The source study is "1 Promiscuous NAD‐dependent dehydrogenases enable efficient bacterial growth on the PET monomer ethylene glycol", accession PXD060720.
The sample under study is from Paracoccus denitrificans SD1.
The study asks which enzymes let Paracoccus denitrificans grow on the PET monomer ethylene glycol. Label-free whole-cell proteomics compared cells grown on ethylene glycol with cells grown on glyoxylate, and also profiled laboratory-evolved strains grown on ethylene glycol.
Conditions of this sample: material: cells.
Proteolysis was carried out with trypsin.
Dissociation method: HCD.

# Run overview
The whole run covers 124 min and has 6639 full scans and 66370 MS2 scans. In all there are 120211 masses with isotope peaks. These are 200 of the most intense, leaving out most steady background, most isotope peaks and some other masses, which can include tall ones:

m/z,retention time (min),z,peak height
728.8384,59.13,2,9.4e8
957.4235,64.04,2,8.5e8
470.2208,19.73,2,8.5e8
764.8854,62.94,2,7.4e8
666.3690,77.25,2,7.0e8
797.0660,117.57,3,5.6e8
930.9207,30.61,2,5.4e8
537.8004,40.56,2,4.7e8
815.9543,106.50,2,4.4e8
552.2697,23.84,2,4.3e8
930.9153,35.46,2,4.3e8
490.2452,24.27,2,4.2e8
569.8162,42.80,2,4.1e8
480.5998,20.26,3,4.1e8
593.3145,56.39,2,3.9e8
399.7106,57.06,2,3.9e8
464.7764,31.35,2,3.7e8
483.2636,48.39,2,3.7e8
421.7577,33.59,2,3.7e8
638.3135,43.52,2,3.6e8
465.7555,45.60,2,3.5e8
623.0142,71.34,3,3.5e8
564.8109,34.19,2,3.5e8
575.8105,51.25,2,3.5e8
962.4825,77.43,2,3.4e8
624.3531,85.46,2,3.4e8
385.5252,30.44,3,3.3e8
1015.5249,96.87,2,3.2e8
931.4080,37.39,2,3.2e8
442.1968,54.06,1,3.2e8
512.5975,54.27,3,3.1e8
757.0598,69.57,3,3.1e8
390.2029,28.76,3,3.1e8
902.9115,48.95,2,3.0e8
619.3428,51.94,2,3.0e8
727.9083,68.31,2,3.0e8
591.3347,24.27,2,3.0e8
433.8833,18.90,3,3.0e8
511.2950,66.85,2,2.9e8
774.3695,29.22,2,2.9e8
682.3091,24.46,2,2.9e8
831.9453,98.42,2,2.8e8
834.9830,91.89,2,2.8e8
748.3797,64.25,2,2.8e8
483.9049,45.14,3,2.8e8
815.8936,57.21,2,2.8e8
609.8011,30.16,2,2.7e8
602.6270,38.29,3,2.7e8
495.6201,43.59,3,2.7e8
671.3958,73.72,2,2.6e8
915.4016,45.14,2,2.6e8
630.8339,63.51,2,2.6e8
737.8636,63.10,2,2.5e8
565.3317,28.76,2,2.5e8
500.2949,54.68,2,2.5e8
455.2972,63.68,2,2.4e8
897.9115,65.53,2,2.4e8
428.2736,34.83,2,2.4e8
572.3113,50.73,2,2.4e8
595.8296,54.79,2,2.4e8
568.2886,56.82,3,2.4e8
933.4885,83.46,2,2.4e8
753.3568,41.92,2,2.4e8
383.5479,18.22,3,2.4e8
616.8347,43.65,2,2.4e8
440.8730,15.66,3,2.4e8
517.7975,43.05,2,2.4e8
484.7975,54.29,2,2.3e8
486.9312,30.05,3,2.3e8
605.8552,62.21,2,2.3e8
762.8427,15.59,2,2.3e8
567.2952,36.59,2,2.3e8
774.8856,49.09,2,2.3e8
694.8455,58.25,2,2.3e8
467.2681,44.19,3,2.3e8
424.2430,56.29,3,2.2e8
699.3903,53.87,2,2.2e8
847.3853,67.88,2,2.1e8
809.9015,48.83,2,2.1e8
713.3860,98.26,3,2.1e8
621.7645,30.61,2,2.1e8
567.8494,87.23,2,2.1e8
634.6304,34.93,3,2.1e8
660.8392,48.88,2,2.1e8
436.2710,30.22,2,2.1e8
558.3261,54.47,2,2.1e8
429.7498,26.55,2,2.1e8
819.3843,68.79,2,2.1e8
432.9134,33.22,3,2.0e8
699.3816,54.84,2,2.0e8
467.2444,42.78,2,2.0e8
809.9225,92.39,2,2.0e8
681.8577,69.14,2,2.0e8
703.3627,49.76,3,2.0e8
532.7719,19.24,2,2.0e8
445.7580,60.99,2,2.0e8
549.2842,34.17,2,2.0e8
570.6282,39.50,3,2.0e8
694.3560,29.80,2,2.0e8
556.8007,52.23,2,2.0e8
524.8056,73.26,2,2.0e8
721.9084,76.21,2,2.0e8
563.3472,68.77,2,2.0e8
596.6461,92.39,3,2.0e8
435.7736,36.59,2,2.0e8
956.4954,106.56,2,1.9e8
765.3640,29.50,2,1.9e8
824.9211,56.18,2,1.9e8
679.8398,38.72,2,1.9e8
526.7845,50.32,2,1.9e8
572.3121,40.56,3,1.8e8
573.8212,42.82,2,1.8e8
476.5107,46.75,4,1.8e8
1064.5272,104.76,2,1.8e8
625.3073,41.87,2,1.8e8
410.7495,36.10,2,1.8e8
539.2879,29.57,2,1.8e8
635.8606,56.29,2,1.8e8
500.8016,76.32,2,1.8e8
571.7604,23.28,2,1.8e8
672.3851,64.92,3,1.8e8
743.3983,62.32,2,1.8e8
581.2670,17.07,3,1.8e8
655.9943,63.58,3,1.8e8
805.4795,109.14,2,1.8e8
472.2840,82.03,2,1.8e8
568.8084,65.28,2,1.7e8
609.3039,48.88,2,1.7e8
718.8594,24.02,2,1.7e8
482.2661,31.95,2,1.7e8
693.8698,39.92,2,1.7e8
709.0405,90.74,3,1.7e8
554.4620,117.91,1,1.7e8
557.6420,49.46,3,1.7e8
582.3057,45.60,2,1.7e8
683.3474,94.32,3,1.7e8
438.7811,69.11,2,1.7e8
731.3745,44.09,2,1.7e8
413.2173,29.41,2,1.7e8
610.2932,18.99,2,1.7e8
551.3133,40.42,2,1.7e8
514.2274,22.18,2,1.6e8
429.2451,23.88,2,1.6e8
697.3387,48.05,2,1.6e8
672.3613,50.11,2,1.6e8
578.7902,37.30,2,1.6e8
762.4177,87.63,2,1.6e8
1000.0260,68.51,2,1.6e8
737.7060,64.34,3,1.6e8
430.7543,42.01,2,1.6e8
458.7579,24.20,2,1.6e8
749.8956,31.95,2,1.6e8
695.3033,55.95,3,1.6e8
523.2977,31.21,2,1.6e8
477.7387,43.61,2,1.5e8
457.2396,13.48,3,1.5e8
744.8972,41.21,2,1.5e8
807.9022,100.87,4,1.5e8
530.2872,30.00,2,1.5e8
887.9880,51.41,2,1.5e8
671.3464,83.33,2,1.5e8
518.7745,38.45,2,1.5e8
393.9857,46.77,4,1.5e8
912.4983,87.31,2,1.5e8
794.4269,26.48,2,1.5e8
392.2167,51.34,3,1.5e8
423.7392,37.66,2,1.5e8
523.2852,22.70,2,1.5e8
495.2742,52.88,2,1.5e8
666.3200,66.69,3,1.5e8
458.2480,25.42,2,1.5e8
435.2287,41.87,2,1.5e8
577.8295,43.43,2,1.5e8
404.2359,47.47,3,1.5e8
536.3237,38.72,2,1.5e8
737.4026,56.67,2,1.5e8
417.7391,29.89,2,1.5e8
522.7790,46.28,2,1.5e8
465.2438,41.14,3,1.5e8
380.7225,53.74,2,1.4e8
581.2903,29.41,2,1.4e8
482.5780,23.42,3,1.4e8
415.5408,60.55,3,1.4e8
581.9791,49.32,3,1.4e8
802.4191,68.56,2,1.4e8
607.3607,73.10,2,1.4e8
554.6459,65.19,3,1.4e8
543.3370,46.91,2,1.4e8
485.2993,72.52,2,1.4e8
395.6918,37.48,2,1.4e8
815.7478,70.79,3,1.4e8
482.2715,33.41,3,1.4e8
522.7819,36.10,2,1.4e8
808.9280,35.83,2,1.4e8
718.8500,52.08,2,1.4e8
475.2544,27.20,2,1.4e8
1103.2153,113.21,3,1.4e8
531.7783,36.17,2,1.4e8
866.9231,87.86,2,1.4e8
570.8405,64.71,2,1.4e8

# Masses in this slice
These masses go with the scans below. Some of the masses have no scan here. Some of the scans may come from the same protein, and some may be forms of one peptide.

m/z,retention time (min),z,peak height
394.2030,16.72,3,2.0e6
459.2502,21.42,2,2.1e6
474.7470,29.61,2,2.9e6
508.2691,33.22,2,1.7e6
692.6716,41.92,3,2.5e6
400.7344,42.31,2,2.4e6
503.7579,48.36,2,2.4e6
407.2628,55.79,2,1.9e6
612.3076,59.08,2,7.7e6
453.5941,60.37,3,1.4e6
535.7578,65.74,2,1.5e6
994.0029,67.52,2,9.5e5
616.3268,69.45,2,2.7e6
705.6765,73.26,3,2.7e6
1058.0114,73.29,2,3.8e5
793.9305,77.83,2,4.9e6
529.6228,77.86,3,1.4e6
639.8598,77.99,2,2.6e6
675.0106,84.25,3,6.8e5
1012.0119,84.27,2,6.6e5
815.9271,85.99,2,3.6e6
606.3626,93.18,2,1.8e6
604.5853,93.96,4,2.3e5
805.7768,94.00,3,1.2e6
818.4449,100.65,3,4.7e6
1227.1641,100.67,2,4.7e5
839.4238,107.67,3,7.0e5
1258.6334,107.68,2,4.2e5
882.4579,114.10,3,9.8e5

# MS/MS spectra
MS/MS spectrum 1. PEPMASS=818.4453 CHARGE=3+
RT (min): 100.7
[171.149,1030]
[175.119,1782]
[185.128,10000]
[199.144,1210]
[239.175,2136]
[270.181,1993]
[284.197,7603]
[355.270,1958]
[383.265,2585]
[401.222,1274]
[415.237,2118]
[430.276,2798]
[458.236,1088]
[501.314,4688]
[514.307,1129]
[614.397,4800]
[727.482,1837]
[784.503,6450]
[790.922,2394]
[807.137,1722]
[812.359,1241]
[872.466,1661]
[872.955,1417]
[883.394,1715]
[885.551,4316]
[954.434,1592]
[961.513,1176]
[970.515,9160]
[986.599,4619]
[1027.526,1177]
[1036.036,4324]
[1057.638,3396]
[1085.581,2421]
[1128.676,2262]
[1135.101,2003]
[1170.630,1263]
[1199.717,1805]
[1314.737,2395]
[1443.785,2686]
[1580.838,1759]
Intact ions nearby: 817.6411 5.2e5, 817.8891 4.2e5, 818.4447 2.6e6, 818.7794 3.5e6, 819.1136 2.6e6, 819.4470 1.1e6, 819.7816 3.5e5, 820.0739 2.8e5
Suggested sequence: IAVVMPVYHEDAAATTGLLAALAR (confidence 99%)
From: Glucans biosynthesis glucosyltransferase H (Pden_1315, A1B1M6)
Peak assignments:
b2+ 185.128
y19++ 970.515
b3+ 284.197
y8+ 784.503
y6+ 614.397
y5+ 501.314
y10+ 986.599
y20++ 1036.036
y9+ 885.551
y11+ 1057.638
y4+ 430.276
y15+ 1443.785
b4+ 383.265
y14+ 1314.737
y16++ 790.922
y12+ 1128.676
y22++ 1135.101
AVV internal 270.181
a4+ 355.270
y7+ 727.482
y13+ 1199.717
y1+ 175.119
y16+ 1580.838
AVVM internal 401.222
y23++ 1170.630
VV internal 199.144
y20-NH3++ 1027.526
y19-H2O++ 961.513
b5+ 514.307
VV-CO internal 171.149

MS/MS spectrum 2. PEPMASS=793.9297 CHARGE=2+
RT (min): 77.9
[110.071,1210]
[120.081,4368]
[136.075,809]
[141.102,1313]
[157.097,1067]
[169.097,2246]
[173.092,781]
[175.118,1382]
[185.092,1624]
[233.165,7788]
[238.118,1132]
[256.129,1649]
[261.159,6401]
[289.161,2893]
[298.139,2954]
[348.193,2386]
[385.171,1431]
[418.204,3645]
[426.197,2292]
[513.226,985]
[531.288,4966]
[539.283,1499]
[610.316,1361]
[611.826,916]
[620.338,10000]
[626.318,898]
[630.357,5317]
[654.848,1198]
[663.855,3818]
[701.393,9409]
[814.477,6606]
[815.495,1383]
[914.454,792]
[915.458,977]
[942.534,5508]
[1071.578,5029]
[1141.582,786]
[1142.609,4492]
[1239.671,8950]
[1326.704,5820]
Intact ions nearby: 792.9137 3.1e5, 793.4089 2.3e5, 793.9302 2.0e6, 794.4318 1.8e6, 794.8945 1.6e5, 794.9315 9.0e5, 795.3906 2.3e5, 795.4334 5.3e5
Suggested sequence: FLSPAEQLAVIENR (confidence 99%)
From: Glucans biosynthesis glucosyltransferase H (Pden_1315, A1B1M6)
Peak assignments:
y11++ 620.338
y6+ 701.393
y11+ 1239.671
a2+ 233.165
y7+ 814.477
b2+ 261.159
y12+ 1326.704
y8+ 942.534
y5+ 630.357
y9+ 1071.578
y4+ 531.288
y10+ 1142.609
immonium F 120.081
y12++ 663.855
y3+ 418.204
PAE internal 298.139
y2+ 289.161
b3+ 348.193
PAEQ internal 426.197
PA internal 169.097
SPA internal 256.129
SP internal 185.092
PAEQL internal 539.283
SPAE internal 385.171
y1+ 175.118
PAEQLA internal 610.316
PA-CO internal 141.102
y12-H2O++ 654.848
SPA-H2O internal 238.118
SP-CO internal 157.097
y11-NH3++ 611.826

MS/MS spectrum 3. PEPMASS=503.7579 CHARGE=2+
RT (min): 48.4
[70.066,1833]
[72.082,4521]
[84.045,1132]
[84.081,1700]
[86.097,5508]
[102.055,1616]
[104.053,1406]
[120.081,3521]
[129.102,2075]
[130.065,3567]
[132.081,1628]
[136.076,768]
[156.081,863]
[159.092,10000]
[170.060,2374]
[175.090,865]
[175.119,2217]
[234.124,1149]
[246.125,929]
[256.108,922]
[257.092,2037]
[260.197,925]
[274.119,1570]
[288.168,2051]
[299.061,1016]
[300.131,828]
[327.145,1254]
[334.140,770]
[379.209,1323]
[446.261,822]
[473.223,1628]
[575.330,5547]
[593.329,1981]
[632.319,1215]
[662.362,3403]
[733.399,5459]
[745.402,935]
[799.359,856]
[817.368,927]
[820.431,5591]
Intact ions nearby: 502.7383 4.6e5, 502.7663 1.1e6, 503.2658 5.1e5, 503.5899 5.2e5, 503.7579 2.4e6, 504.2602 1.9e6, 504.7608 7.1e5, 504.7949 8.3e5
Suggested sequence: WSASPVFGR (confidence 99%)
From: Glucans biosynthesis glucosyltransferase H (Pden_1315, A1B1M6)
Peak assignments:
immonium W 159.092
y8+ 820.431
y5+ 575.330
y7+ 733.399
immonium V 72.082
immonium F 120.081
y6+ 662.362
y1+ 175.119
y5++ 288.168
immonium P 70.066
b2+ 274.119
y3+ 379.209
b3-H2O+ 327.145
a2+ 246.125
b2-H2O+ 256.108

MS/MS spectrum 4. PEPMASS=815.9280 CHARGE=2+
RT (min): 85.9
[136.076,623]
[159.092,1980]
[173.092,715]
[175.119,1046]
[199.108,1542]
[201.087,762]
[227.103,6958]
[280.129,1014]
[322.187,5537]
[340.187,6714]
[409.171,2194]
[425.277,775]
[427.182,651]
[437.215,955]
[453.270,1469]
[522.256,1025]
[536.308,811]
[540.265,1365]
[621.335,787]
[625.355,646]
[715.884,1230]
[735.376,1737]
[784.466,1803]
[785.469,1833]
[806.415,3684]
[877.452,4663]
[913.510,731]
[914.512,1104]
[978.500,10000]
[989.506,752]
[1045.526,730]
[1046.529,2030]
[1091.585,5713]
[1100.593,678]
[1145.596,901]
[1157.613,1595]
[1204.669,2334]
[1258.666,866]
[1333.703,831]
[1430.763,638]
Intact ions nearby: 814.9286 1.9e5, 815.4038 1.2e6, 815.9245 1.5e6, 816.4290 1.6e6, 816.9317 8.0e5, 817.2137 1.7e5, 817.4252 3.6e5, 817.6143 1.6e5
Suggested sequence: EAPELLTAANALDFR (confidence 99%)
From: Glucans biosynthesis glucosyltransferase H (Pden_1315, A1B1M6)
Peak assignments:
y9+ 978.500
PE internal 227.103
PEL internal 340.187
y10+ 1091.585
y2+ 322.187
y8+ 877.452
y7+ 806.415
y11+ 1204.669
b4-H2O+ 409.171
y6+ 735.376
PE-CO internal 199.108
PELL internal 453.270
b5+ 540.265
y13++ 715.884
y1+ 175.119
b5-H2O+ 522.256
b3-H2O+ 280.129
y3+ 437.215
y12+ 1333.703
y5+ 621.335
b2+ 201.087
a2+ 173.092
b4+ 427.182
PELLTA internal 625.355
y13+ 1430.763

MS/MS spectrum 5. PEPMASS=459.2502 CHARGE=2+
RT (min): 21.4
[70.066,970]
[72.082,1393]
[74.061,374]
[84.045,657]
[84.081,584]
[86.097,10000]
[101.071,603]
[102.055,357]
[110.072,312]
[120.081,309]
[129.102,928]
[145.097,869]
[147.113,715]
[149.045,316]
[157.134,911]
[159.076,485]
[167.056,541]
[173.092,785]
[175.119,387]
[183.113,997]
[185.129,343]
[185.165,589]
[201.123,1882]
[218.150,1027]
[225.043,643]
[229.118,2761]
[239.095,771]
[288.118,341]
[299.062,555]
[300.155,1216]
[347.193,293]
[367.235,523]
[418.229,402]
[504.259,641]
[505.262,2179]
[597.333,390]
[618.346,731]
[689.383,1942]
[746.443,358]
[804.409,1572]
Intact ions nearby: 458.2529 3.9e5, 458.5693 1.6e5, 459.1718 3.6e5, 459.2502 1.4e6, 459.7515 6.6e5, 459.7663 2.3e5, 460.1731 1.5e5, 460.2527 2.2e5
Suggested sequence: LDAISAEAK (confidence 99%)
From: Glucans biosynthesis glucosyltransferase H (Pden_1315, A1B1M6)
Peak assignments:
immonium L/I 86.097
b2+ 229.118
y5+ 505.262
y7+ 689.383
a2+ 201.123
y8+ 804.409
b3+ 300.155
y2+ 218.150
y1-H2O+ 129.102
AI-CO internal 157.134
y6+ 618.346
y1+ 147.113
immonium E-H2O 84.045
immonium K-NH3 84.081
SA internal 159.076
y4+ 418.229
immonium E 102.055
AI internal 185.129
SAE internal 288.118
y3+ 347.193

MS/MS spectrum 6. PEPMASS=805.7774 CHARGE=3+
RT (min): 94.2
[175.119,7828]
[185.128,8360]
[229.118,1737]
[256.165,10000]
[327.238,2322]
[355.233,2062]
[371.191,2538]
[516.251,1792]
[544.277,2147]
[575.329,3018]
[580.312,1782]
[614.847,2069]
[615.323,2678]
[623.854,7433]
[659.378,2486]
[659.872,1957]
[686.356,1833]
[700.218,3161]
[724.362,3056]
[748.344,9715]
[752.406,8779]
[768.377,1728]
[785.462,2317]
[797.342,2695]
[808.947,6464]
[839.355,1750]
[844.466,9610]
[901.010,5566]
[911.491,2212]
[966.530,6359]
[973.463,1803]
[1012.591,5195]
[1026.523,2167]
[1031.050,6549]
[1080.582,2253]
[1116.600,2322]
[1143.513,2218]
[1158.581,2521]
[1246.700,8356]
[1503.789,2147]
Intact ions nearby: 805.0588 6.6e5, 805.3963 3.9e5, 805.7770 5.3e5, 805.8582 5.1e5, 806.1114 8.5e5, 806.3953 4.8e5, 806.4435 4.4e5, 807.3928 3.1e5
Suggested sequence: LAAVEMLALGEAPHGAVNAAVALAR (confidence 99%)
From: Fmu (Sun) domain protein (Pden_2720, A1B5L0)
Peak assignments:
b3+ 256.165
y18++ 844.466
y16++ 752.406
b2+ 185.128
y13+ 1246.700
y1+ 175.119
y13++ 623.854
y21++ 1031.050
y17++ 808.947
y20++ 966.530
y19++ 901.010
y11+ 1012.591
y12++ 575.329
b6+ 615.323
AAVE internal 371.191
y14++ 659.378
a4+ 327.238
y8+ 785.462
y22++ 1080.582
b4+ 355.233
VE internal 229.118

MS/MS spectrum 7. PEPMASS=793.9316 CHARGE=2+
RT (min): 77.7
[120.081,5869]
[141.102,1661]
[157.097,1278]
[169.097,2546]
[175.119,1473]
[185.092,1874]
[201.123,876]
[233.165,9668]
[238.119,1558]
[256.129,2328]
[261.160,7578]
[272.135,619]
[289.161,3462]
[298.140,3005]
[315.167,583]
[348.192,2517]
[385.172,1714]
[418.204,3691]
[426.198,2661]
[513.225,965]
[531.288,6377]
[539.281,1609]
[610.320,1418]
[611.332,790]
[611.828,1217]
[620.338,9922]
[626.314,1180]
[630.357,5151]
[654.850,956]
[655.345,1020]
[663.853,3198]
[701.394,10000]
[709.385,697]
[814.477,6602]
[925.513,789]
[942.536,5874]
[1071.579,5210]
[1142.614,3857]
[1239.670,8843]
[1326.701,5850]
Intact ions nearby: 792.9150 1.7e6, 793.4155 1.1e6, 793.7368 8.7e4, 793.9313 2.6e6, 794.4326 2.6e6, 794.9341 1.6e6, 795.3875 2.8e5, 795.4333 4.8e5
Same precursor as scan 2 and at about the same time. The peaks in common include scan 2's y7+, y8+, y9+, y10+, y11+, y11++, y12+ and y12++.
Suggested sequence: FLSPAEQLAVIENR (confidence 99%)
From: Glucans biosynthesis glucosyltransferase H (Pden_1315, A1B1M6)
Peak assignments:
y6+ 701.394
y11++ 620.338
a2+ 233.165
y11+ 1239.670
b2+ 261.160
y7+ 814.477
y4+ 531.288
y8+ 942.536
immonium F 120.081
y12+ 1326.701
y9+ 1071.579
y5+ 630.357
y10+ 1142.614
y3+ 418.204
y2+ 289.161
y12++ 663.853
PAE internal 298.140
PAEQ internal 426.198
PA internal 169.097
b3+ 348.192
SPA internal 256.129
SP internal 185.092
SPAE internal 385.172
PA-CO internal 141.102
PAEQL internal 539.281
SPA-H2O internal 238.119
y1+ 175.119
PAEQLA internal 610.320
SP-CO internal 157.097
y11-NH3++ 611.828
y12-NH3++ 655.345
y12-H2O++ 654.850
LS internal 201.123
y11-H2O++ 611.332
y8-NH3+ 925.513
y2-NH3+ 272.135

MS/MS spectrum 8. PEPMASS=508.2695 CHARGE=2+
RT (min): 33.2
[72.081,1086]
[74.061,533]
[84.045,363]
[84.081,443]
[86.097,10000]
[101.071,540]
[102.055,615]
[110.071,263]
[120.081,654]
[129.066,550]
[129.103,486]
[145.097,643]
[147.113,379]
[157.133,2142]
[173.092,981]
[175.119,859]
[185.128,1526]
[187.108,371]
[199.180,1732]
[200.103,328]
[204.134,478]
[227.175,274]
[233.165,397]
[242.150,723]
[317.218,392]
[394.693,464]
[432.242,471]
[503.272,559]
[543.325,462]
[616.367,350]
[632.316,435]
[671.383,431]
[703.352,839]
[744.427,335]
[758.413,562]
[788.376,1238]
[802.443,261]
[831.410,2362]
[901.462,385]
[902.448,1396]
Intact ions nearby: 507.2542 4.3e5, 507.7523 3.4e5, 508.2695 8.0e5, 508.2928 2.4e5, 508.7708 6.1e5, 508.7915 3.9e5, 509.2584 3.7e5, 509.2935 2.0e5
Suggested sequence: IAGAAEAWAR (confidence 99%)
From: Fmu (Sun) domain protein (Pden_2720, A1B5L0)
Peak assignments:
immonium L/I 86.097
y8+ 831.410
a2+ 157.133
b2+ 185.128
y9+ 902.448
y1+ 175.119
y6+ 703.352
b3+ 242.150
immonium E 102.055
y4+ 503.272
AG internal 129.066
AG-CO internal 101.071
y5+ 632.316
immonium E-H2O 84.045
AGA internal 200.103

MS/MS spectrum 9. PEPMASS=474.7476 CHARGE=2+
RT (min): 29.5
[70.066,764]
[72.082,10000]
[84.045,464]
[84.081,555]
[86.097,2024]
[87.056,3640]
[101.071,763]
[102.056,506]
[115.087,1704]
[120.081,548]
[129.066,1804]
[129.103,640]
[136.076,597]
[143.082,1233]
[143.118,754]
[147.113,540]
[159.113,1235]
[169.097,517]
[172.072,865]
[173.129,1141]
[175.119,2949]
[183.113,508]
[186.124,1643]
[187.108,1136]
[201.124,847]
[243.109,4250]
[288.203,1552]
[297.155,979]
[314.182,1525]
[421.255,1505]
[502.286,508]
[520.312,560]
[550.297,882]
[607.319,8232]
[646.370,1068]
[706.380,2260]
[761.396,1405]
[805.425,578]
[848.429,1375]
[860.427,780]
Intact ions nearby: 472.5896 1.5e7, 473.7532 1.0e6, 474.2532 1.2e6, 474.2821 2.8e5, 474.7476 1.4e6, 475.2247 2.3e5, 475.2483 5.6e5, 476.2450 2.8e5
Suggested sequence: AGNVGEFVR (confidence 99%)
From: Glucans biosynthesis glucosyltransferase H (Pden_1315, A1B1M6)
Peak assignments:
immonium V 72.082
y5+ 607.319
b3+ 243.109
immonium N 87.056
y1+ 175.119
y6+ 706.380
b2+ 129.066
y3+ 421.255
y4+ 550.297
GN internal 172.072
y8-NH3+ 860.427
a2+ 101.071
immonium F 120.081
immonium E 102.056
immonium E-H2O 84.045

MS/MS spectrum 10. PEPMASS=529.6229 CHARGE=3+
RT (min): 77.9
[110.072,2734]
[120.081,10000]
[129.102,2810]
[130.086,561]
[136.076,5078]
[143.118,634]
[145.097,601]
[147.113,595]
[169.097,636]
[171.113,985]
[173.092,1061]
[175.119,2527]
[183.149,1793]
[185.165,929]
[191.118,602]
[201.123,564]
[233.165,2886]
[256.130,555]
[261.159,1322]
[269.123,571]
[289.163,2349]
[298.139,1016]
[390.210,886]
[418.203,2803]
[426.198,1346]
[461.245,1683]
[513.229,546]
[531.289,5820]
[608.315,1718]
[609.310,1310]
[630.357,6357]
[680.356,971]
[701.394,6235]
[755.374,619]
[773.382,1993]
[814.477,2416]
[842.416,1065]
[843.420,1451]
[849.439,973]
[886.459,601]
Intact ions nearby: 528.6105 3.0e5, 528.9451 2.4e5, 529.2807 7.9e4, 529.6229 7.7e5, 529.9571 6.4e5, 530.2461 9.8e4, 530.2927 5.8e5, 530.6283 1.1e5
The same neutral mass as scan 7, in a different charge state and at about the same time. Recurring here: scan 7's b2+, y1+, y2+, y3+, y4+, y5+, y6+ and y7+.
Suggested sequence: FLSPAEQLAVIENR (confidence 99%)
From: Glucans biosynthesis glucosyltransferase H (Pden_1315, A1B1M6)
Peak assignments:
immonium F 120.081
y5+ 630.357
y6+ 701.394
y4+ 531.289
a2+ 233.165
y3+ 418.203
y1+ 175.119
y7+ 814.477
y2+ 289.163
b7+ 773.382
PAEQ internal 426.198
b2+ 261.159
PAE internal 298.139
AV internal 171.113
PA internal 169.097
AV-CO internal 143.118
b7-H2O+ 755.374
b8+ 886.459
LS internal 201.123
SPA internal 256.130
Probable co-eluting peptide: TATAVNLAYAFAASGR [z=3] - b2+ 173.092, y4+ 390.210, y5+ 461.245, y6+ 608.315, y8+ 842.416

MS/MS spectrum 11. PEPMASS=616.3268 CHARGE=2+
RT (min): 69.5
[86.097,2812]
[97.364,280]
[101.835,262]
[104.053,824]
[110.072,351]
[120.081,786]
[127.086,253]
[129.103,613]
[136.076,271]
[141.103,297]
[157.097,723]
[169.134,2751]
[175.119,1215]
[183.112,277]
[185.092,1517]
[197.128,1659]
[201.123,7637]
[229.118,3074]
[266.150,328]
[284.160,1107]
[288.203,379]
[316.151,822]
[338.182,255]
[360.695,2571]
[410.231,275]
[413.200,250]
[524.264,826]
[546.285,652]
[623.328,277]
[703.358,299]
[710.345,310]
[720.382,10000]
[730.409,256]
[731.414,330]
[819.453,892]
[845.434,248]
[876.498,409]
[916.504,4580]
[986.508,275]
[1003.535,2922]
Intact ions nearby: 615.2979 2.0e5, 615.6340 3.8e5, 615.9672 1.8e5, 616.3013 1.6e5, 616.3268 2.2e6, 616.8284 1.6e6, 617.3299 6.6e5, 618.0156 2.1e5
Suggested sequence: DISPVPVWYR (confidence 99%)
From: Glucans biosynthesis glucosyltransferase H (Pden_1315, A1B1M6)
Peak assignments:
y5+ 720.382
a2+ 201.123
y7+ 916.504
b2+ 229.118
y8+ 1003.535
immonium L/I 86.097
PV-CO internal 169.134
y5++ 360.695
PV internal 197.128
SP internal 185.092
y1+ 175.119
SPV internal 284.160
y6+ 819.453
y3+ 524.264
b3+ 316.151
SP-CO internal 157.097
SPV-H2O internal 266.150
y5-NH3+ 703.358
y4+ 623.328
y6++ 410.231
y8-NH3+ 986.508
immonium Y 136.076
y2+ 338.182
b4+ 413.200

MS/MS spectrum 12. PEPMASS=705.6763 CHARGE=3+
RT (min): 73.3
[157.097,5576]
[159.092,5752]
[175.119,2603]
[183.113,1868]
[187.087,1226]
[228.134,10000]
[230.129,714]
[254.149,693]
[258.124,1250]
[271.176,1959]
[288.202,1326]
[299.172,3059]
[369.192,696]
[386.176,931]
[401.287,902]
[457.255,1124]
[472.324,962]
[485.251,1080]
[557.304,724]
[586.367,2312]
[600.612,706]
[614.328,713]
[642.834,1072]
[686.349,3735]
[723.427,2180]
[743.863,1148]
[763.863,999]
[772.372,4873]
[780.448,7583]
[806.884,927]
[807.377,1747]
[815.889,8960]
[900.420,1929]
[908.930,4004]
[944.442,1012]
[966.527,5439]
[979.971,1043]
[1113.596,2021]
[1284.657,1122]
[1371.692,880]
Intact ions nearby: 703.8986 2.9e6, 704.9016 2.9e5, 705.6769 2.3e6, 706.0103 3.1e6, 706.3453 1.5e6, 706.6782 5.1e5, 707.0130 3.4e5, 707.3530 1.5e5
Suggested sequence: GVAAWSGDSGNFWGHNAIIR (confidence 99%)
From: Glucans biosynthesis glucosyltransferase H (Pden_1315, A1B1M6)
Peak assignments:
b3+ 228.134
y15++ 815.889
y7+ 780.448
immonium W 159.092
b2+ 157.097
y8+ 966.527
y14++ 772.372
y16++ 908.930
y12++ 686.349
b4+ 299.172
y1+ 175.119
y5+ 586.367
y6+ 723.427
y9+ 1113.596
y2-NH3+ 271.176
y16-NH3++ 900.420
y15-NH3++ 807.377
y2+ 288.202
AW internal 258.124
y13++ 743.863
a5+ 457.255
y11+ 1284.657
b5+ 485.251
y11++ 642.834
y18++ 979.971
y17++ 944.442
y14-NH3++ 763.863
y4+ 472.324
y15-H2O++ 806.884
y3+ 401.287
y12+ 1371.692
y9++ 557.304
AW-CO internal 230.129
y10++ 614.328

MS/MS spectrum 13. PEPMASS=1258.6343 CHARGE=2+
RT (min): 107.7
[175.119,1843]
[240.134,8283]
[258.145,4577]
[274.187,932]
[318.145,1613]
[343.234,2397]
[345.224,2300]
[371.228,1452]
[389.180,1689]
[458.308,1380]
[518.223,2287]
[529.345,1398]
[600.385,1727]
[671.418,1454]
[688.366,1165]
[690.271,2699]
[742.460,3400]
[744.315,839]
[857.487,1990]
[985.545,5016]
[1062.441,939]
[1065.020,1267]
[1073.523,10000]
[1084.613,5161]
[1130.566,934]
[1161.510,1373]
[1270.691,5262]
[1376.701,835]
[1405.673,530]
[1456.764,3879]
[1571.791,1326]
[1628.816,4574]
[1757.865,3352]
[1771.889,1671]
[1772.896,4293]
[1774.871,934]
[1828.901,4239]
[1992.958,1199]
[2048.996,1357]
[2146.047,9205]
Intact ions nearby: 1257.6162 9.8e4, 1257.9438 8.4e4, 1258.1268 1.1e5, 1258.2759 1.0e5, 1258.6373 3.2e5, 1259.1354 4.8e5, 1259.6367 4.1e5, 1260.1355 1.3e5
Suggested sequence: VSALPGYAEGDWWVQDAAAALAVR (confidence 99%)
From: Fmu (Sun) domain protein (Pden_2720, A1B5L0)
Peak assignments:
y20++ 1073.523
y20+ 2146.047
b3-H2O+ 240.134
y12+ 1270.691
y11+ 1084.613
y10+ 985.545
b3+ 258.145
y15+ 1628.816
y17+ 1828.901
y13+ 1456.764
y8+ 742.460
y16+ 1757.865
a4+ 343.234
y3+ 345.224
PGYAE internal 518.223
y9+ 857.487
y1+ 175.119
y6+ 600.385
PGYA internal 389.180
PGY internal 318.145
y7+ 671.418
b4+ 371.228
y5+ 529.345
y4+ 458.308
y19+ 2048.996
y14+ 1571.791
y20-NH3++ 1065.020
b7+ 688.366
y2+ 274.187

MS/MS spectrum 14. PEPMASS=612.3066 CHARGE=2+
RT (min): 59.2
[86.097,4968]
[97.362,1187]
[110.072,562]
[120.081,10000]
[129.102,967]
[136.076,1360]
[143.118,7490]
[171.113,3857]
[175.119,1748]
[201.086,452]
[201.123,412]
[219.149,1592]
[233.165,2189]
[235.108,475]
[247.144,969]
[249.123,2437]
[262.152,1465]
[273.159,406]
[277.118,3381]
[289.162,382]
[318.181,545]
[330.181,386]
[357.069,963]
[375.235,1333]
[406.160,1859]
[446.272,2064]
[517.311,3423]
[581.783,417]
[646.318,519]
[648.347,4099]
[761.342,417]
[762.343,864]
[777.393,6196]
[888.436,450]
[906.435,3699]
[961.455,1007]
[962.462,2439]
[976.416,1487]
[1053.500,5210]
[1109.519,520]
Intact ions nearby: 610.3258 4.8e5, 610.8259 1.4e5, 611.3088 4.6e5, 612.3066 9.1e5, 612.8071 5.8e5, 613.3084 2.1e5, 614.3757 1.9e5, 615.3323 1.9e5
Suggested sequence: AVFEEMAAISR (confidence 99%)
From: Glucans biosynthesis glucosyltransferase H (Pden_1315, A1B1M6)
Peak assignments:
immonium F 120.081
a2+ 143.118
y7+ 777.393
y9+ 1053.500
immonium L/I 86.097
y6+ 648.347
b2+ 171.113
y8+ 906.435
y5+ 517.311
FE internal 277.118
b9+ 962.462
FE-CO internal 249.123
y4+ 446.272
FEE internal 406.160
y1+ 175.119
VF-CO internal 219.149
y2+ 262.152
y3+ 375.235
VF internal 247.144
b3+ 318.181
IS internal 201.123

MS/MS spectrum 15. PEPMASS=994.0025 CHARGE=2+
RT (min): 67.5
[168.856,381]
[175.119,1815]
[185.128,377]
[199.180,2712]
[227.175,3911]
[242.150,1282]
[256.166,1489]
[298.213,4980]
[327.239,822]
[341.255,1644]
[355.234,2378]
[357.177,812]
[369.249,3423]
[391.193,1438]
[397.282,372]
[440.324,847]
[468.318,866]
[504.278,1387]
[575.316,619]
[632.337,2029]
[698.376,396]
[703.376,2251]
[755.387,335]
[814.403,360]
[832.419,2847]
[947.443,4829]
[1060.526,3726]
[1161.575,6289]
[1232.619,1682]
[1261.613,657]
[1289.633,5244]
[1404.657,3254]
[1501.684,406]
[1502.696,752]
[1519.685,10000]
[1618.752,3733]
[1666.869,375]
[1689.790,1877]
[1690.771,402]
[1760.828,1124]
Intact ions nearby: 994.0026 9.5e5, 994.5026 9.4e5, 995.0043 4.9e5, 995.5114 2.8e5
Suggested sequence: LLAAVDDGATLDEAGALTDR (confidence 99%)
From: Fmu (Sun) domain protein (Pden_2720, A1B5L0)
Peak assignments:
y15+ 1519.685
y11+ 1161.575
y13+ 1289.633
b3+ 298.213
y9+ 947.443
b2+ 227.175
y16+ 1618.752
y10+ 1060.526
b4+ 369.249
y14+ 1404.657
y8+ 832.419
a2+ 199.180
LAAV internal 355.234
y7+ 703.376
y6+ 632.337
y17+ 1689.790
y1+ 175.119
y12+ 1232.619
a4+ 341.255
LAA internal 256.166
y3+ 391.193
y4+ 504.278
AAV internal 242.150
y18+ 1760.828
b5+ 468.318
a5+ 440.324
AAVD internal 357.177
y5+ 575.316
y15-H2O+ 1501.684
b7+ 698.376
LA internal 185.128
y8-H2O+ 814.403
b8+ 755.387

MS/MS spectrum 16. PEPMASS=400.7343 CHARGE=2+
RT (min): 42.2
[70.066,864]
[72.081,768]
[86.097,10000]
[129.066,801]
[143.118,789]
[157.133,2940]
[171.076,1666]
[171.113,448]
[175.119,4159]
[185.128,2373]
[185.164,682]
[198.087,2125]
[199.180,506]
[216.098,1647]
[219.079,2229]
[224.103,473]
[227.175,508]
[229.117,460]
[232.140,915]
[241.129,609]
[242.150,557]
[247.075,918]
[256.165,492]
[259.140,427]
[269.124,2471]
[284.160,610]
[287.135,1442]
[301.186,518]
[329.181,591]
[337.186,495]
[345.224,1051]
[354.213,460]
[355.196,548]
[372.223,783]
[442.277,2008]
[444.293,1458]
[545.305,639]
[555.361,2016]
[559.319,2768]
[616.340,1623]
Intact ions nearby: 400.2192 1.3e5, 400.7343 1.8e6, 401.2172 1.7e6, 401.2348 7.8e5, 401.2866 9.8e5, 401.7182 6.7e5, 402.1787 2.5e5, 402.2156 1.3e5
Suggested sequence: AGLDVLGR (confidence 99%)
From: Glucans biosynthesis glucosyltransferase H (Pden_1315, A1B1M6)
Peak assignments:
immonium L/I 86.097
y1+ 175.119
y5+ 559.319
y4+ 444.293
y3+ 345.224
y2+ 232.140
b2+ 129.066
immonium V 72.081
b3+ 242.150

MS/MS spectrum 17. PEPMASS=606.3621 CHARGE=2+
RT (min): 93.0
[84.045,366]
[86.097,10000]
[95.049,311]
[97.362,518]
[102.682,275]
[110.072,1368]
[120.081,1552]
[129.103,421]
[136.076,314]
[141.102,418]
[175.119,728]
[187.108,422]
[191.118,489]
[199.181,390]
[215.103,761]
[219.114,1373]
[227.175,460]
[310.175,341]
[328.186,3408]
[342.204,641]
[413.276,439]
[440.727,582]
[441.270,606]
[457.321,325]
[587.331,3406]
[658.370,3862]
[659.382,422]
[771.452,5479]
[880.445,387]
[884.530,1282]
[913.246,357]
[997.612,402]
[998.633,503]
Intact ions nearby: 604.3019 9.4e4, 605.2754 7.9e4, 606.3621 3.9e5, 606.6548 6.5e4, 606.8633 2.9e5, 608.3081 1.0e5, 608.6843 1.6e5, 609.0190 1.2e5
Suggested sequence: VDLLLAPMLAR (confidence 99%)
From: Fmu (Sun) domain protein (Pden_2720, A1B5L0)
Peak assignments:
immonium L/I 86.097
y7+ 771.452
y6+ 658.370
b3+ 328.186
y5+ 587.331
y8+ 884.530
b2+ 215.103
y1+ 175.119
DLL internal 342.204
b4+ 441.270
LL internal 227.175
a4+ 413.276
a2+ 187.108
y9+ 997.612
LL-CO internal 199.181
b3-H2O+ 310.175

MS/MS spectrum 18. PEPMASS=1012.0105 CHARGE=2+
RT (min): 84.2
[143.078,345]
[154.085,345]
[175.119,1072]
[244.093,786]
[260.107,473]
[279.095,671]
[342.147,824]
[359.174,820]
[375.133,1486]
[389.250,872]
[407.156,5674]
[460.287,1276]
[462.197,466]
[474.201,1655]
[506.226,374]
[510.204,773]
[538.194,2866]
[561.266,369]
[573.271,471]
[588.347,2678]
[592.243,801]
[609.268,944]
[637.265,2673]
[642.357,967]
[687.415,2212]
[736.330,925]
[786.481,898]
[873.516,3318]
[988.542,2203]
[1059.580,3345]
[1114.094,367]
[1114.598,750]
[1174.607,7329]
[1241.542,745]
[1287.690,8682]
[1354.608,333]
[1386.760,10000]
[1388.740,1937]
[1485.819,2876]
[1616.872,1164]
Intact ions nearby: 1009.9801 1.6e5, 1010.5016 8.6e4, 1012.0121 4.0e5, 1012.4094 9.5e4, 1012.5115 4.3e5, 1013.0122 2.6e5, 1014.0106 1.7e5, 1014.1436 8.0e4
Suggested sequence: YDQMVVLDADSVVGAATIR (confidence 99%)
From: Glucans biosynthesis glucosyltransferase H (Pden_1315, A1B1M6)
Peak assignments:
y14+ 1386.760
y13+ 1287.690
y12+ 1174.607
b3+ 407.156
y11+ 1059.580
y9+ 873.516
y15+ 1485.819
b4+ 538.194
y6+ 588.347
b5+ 637.265
y7+ 687.415
y10+ 988.542
DQMV internal 474.201
DQM internal 375.133
y4+ 460.287
y16+ 1616.872
y1+ 175.119
a5+ 609.268
b6+ 736.330
y8+ 786.481
y3+ 389.250
QMV internal 359.174
DQ internal 244.093
a4+ 510.204
b2+ 279.095
QM internal 260.107

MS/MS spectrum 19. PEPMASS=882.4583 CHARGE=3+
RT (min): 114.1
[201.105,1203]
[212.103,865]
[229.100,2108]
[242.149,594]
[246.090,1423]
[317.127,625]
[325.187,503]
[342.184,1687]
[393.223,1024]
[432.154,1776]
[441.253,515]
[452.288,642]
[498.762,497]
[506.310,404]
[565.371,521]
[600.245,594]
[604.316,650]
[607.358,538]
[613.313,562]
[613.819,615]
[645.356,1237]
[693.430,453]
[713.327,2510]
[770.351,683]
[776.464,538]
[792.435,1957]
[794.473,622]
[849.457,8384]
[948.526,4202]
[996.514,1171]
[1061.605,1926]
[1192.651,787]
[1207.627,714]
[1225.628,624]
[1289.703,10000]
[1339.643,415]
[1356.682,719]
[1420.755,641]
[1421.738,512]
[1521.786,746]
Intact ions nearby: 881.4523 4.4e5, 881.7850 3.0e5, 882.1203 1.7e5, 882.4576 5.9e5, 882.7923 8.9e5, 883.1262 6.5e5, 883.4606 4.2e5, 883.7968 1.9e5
Suggested sequence: MNADPAIGLIQTMPMLVGGQTIFAR (confidence 99%)
From: Glucans biosynthesis glucosyltransferase H (Pden_1315, A1B1M6)
Peak assignments:
y12+ 1289.703
y8+ 849.457
y9+ 948.526
b7+ 713.327
MP internal 229.100
y7+ 792.435
y10+ 1061.605
b4+ 432.154
PML internal 342.184
b2+ 246.090
y12++ 645.356
MP-CO internal 201.105
b10+ 996.514
y3+ 393.223
y11+ 1192.651
y14+ 1521.786
b13+ 1356.682
b12-H2O+ 1207.627
b8+ 770.351
PAIGL internal 452.288
y13+ 1420.755
b3+ 317.127
b12+ 1225.628
b6+ 600.245
IQ internal 242.149
y5+ 607.358
PAIGLI internal 565.371
PMLV internal 441.253
b13-NH3+ 1339.643
y4+ 506.310

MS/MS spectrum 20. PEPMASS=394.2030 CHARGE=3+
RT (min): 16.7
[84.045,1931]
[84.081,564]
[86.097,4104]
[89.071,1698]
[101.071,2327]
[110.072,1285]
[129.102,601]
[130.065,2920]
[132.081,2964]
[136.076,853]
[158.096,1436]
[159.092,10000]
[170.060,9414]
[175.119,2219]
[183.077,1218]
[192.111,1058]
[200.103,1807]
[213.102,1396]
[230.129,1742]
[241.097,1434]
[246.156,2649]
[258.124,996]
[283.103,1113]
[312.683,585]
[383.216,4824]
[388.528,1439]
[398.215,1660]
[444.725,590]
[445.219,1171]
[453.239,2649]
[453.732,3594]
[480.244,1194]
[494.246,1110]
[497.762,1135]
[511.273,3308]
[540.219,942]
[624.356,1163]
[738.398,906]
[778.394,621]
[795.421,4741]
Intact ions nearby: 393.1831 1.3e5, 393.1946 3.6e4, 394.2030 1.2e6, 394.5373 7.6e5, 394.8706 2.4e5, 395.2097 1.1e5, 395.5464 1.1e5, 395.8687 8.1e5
Suggested sequence: WAQGNLQHAR (confidence 99%)
From: Glucans biosynthesis glucosyltransferase H (Pden_1315, A1B1M6)
Peak assignments:
immonium W 159.092
y3+ 383.216
y7+ 795.421
immonium L/I 86.097
y8-NH3++ 453.732
y4+ 511.273
y2+ 246.156
immonium Q 101.071
y1+ 175.119
immonium Q-NH3 84.045
AQ internal 200.103
a2+ 230.129
y7++ 398.215
parent-NH3+++ 388.528
immonium H 110.072
y5+ 624.356
y9++ 497.762
y4-NH3+ 494.246
y3++ 192.111
b2+ 258.124
b5-NH3+ 540.219
y6+ 738.398
y7-NH3+ 778.394
y5++ 312.683

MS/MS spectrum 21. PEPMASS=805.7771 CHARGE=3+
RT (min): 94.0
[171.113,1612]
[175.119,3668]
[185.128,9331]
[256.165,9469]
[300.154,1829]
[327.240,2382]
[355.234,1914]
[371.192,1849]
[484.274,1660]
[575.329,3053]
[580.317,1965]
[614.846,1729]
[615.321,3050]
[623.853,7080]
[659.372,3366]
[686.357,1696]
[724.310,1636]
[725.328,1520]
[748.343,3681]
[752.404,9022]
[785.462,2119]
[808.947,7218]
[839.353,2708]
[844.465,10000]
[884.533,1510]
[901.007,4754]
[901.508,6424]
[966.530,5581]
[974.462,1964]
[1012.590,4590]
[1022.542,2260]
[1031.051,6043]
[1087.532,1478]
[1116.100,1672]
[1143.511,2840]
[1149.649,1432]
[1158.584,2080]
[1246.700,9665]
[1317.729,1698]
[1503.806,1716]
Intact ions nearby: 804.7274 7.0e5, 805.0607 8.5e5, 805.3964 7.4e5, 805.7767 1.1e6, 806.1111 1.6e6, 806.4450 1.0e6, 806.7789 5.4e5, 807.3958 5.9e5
The same precursor as scan 6 and at about the same time. Shared peaks include scan 6's y13++, y14++, y16++, y17++, y18++, y19++, y20++ and y21++.
Suggested sequence: LAAVEMLALGEAPHGAVNAAVALAR (confidence 99%)
From: Fmu (Sun) domain protein (Pden_2720, A1B5L0)
Peak assignments:
y18++ 844.465
y13+ 1246.700
b3+ 256.165
b2+ 185.128
y16++ 752.404
y17++ 808.947
y13++ 623.853
y19++ 13C 901.508
y21++ 1031.051
y20++ 966.530
y19++ 901.007
y11+ 1012.590
y1+ 175.119
y14++ 659.372
y12++ 575.329
b6+ 615.321
a4+ 327.240
y21-NH3++ 1022.542
y8+ 785.462
b4+ 355.234
AAVE internal 371.192
AVE internal 300.154
y16+ 1503.806
y14+ 1317.729
y23++ 1116.100
b5+ 484.274
AV internal 171.113
y9+ 884.533
y12+ 1149.649

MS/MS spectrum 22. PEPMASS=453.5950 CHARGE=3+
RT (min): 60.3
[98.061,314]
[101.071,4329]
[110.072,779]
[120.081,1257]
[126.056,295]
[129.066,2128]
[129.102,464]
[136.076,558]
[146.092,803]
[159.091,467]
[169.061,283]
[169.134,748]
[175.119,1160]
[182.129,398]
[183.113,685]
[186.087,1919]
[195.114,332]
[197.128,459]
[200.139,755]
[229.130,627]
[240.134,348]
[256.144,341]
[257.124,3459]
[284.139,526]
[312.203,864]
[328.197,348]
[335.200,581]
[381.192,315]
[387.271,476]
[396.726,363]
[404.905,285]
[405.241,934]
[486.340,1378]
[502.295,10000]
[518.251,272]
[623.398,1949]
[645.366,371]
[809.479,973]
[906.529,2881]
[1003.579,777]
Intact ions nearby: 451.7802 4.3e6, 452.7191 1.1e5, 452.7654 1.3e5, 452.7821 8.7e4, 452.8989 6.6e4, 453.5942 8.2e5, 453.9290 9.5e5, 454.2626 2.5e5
Suggested sequence: AGQVPPWHVVLR (confidence 99%)
From: Glucans biosynthesis glucosyltransferase H (Pden_1315, A1B1M6)
Peak assignments:
y8++ 502.295
a2+ 101.071
b3+ 257.124
y7+ 906.529
b2+ 129.066
y5+ 623.398
GQ internal 186.087
y4+ 486.340
y1+ 175.119
y6+ 809.479
y6++ 405.241
y5++ 312.203
immonium H 110.072
y8+ 1003.579
VP-CO internal 169.134
a3+ 229.130
PW internal 284.139
y3+ 387.271
immonium W 159.091
VP internal 197.128
y6-NH3++ 396.726
PW-CO internal 256.144
PP internal 195.114
PPW internal 381.192
PPWH internal 518.251

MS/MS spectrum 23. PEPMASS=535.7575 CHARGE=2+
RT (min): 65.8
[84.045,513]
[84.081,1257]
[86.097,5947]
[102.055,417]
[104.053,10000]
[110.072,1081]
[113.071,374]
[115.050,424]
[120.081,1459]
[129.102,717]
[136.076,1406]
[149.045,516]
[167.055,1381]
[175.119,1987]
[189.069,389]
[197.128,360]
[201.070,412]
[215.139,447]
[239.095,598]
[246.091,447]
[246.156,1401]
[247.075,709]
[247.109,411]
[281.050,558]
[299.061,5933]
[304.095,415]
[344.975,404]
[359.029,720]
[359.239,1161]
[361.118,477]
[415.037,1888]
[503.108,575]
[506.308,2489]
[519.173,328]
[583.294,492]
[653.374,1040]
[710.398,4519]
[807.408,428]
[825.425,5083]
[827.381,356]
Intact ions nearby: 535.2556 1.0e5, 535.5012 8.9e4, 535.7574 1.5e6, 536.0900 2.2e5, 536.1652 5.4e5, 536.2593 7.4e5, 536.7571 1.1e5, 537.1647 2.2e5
Suggested sequence: GGMDGFFIAR (confidence 99%)
From: Fmu (Sun) domain protein (Pden_2720, A1B5L0)
Peak assignments:
immonium M 104.053
immonium L/I 86.097
y7+ 825.425
y6+ 710.398
y4+ 506.308
y1+ 175.119
immonium F 120.081
y2+ 246.156
y3+ 359.239
y5+ 653.374
MD internal 247.075
b4+ 361.118
b3+ 246.091
y7-H2O+ 807.408
b2+ 115.050
GMD internal 304.095
GM internal 189.069

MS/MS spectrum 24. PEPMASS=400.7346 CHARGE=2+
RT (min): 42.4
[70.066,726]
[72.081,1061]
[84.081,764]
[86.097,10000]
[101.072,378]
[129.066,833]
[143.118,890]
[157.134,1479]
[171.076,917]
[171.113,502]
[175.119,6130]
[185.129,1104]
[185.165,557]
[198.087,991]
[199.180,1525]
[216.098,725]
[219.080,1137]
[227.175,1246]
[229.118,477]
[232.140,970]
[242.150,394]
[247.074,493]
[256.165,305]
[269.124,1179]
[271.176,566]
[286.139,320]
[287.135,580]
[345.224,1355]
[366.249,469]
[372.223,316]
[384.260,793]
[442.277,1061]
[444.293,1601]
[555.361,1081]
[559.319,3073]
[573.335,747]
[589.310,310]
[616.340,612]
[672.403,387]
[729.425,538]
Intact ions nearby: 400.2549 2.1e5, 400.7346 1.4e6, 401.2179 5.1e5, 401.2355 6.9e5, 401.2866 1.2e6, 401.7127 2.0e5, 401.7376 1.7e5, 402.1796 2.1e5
Same precursor as scan 16 and at about the same time. Shared peaks include scan 16's b2+, b3+, y1+, y2+, y3+, y4+ and y5+.
Suggested sequence: AGLDVLGR (confidence 99%)
From: Glucans biosynthesis glucosyltransferase H (Pden_1315, A1B1M6)
Peak assignments:
immonium L/I 86.097
y1+ 175.119
y5+ 559.319
y4+ 444.293
y3+ 345.224
immonium V 72.081
y2+ 232.140
GL-CO internal 143.118
b2+ 129.066
y7+ 729.425
GL internal 171.113
LD internal 229.118
b3+ 242.150
y6+ 672.403
a2+ 101.072
GLD internal 286.139

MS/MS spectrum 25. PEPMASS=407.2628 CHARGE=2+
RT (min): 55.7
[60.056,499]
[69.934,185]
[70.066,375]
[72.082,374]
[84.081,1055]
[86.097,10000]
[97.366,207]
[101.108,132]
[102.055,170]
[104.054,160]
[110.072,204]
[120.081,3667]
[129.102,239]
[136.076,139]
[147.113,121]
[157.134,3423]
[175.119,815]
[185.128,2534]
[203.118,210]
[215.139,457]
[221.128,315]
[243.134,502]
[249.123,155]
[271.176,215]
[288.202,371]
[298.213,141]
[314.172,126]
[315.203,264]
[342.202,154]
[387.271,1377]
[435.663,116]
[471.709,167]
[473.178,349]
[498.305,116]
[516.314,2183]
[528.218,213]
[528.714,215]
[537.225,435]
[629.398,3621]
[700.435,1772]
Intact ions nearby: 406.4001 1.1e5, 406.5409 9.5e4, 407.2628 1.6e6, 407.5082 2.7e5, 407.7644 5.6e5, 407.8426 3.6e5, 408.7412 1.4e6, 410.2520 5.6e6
Suggested sequence: LALEVLR (confidence 99%)
From: Fmu (Sun) domain protein (Pden_2720, A1B5L0)
Peak assignments:
immonium L/I 86.097
y5+ 629.398
a2+ 157.134
b2+ 185.128
y4+ 516.314
y6+ 700.435
y3+ 387.271
y1+ 175.119
LE internal 243.134
LE-CO internal 215.139
immonium V 72.082
y2+ 288.202
y5++ 315.203
y2-NH3+ 271.176
immonium E 102.055
LEV internal 342.202
b3+ 298.213
ALE internal 314.172
y4-H2O+ 498.305

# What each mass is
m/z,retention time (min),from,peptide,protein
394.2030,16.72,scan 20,WAQGNLQHAR,Glucans biosynthesis glucosyltransferase H (A1B1M6)
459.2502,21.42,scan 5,LDAISAEAK,Glucans biosynthesis glucosyltransferase H (A1B1M6)
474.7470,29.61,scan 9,AGNVGEFVR,Glucans biosynthesis glucosyltransferase H (A1B1M6)
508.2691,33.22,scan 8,IAGAAEAWAR,Fmu (Sun) domain protein (A1B5L0)
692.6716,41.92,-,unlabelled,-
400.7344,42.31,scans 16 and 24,AGLDVLGR,Glucans biosynthesis glucosyltransferase H (A1B1M6)
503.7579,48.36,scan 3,WSASPVFGR,Glucans biosynthesis glucosyltransferase H (A1B1M6)
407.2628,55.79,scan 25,LALEVLR,Fmu (Sun) domain protein (A1B5L0)
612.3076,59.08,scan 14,AVFEEMAAISR,Glucans biosynthesis glucosyltransferase H (A1B1M6)
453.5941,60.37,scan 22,AGQVPPWHVVLR,Glucans biosynthesis glucosyltransferase H (A1B1M6)
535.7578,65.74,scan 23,GGMDGFFIAR,Fmu (Sun) domain protein (A1B5L0)
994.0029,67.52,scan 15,LLAAVDDGATLDEAGALTDR,Fmu (Sun) domain protein (A1B5L0)
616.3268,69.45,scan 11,DISPVPVWYR,Glucans biosynthesis glucosyltransferase H (A1B1M6)
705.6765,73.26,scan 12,GVAAWSGDSGNFWGHNAIIR,Glucans biosynthesis glucosyltransferase H (A1B1M6)
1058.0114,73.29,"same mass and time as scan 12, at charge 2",GVAAWSGDSGNFWGHNAIIR,Glucans biosynthesis glucosyltransferase H (A1B1M6)
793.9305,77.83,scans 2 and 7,FLSPAEQLAVIENR,Glucans biosynthesis glucosyltransferase H (A1B1M6)
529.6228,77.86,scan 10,FLSPAEQLAVIENR,Glucans biosynthesis glucosyltransferase H (A1B1M6)
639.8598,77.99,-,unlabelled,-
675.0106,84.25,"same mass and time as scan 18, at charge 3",YDQMVVLDADSVVGAATIR,Glucans biosynthesis glucosyltransferase H (A1B1M6)
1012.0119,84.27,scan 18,YDQMVVLDADSVVGAATIR,Glucans biosynthesis glucosyltransferase H (A1B1M6)
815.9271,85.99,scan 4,EAPELLTAANALDFR,Glucans biosynthesis glucosyltransferase H (A1B1M6)
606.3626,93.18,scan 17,VDLLLAPMLAR,Fmu (Sun) domain protein (A1B5L0)
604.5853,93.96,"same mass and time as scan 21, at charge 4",LAAVEMLALGEAPHGAVNAAVALAR,Fmu (Sun) domain protein (A1B5L0)
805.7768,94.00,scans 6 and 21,LAAVEMLALGEAPHGAVNAAVALAR,Fmu (Sun) domain protein (A1B5L0)
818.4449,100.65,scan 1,IAVVMPVYHEDAAATTGLLAALAR,Glucans biosynthesis glucosyltransferase H (A1B1M6)
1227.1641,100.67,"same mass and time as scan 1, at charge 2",IAVVMPVYHEDAAATTGLLAALAR,Glucans biosynthesis glucosyltransferase H (A1B1M6)
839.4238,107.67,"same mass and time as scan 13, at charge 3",VSALPGYAEGDWWVQDAAAALAVR,Fmu (Sun) domain protein (A1B5L0)
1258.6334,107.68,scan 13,VSALPGYAEGDWWVQDAAAALAVR,Fmu (Sun) domain protein (A1B5L0)
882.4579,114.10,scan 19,MNADPAIGLIQTMPMLVGGQTIFAR,Glucans biosynthesis glucosyltransferase H (A1B1M6)

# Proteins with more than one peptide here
- Scans 1, 2, 3, 4, 5, 7, 9, 10, 11, 12, 14, 16, 18, 19, 20, 22 and 24: 14 peptides of Glucans biosynthesis glucosyltransferase H (Pden_1315, A1B1M6). These scans cover residues 148-171, 195-205, 208-217, 227-235, 241-259, 265-289, 305-324, 392-401, 549-560, 603-611, 626-640, 648-655, 679-687 and 700-713 of its 724 residues.
- Scans 6, 8, 13, 15, 17, 21, 23 and 25: 7 peptides of Fmu (Sun) domain protein (Pden_2720, A1B5L0). These scans cover residues 132-151, 163-169, 174-184, 196-220, 240-249, 312-335 and 518-527 of its 535 residues.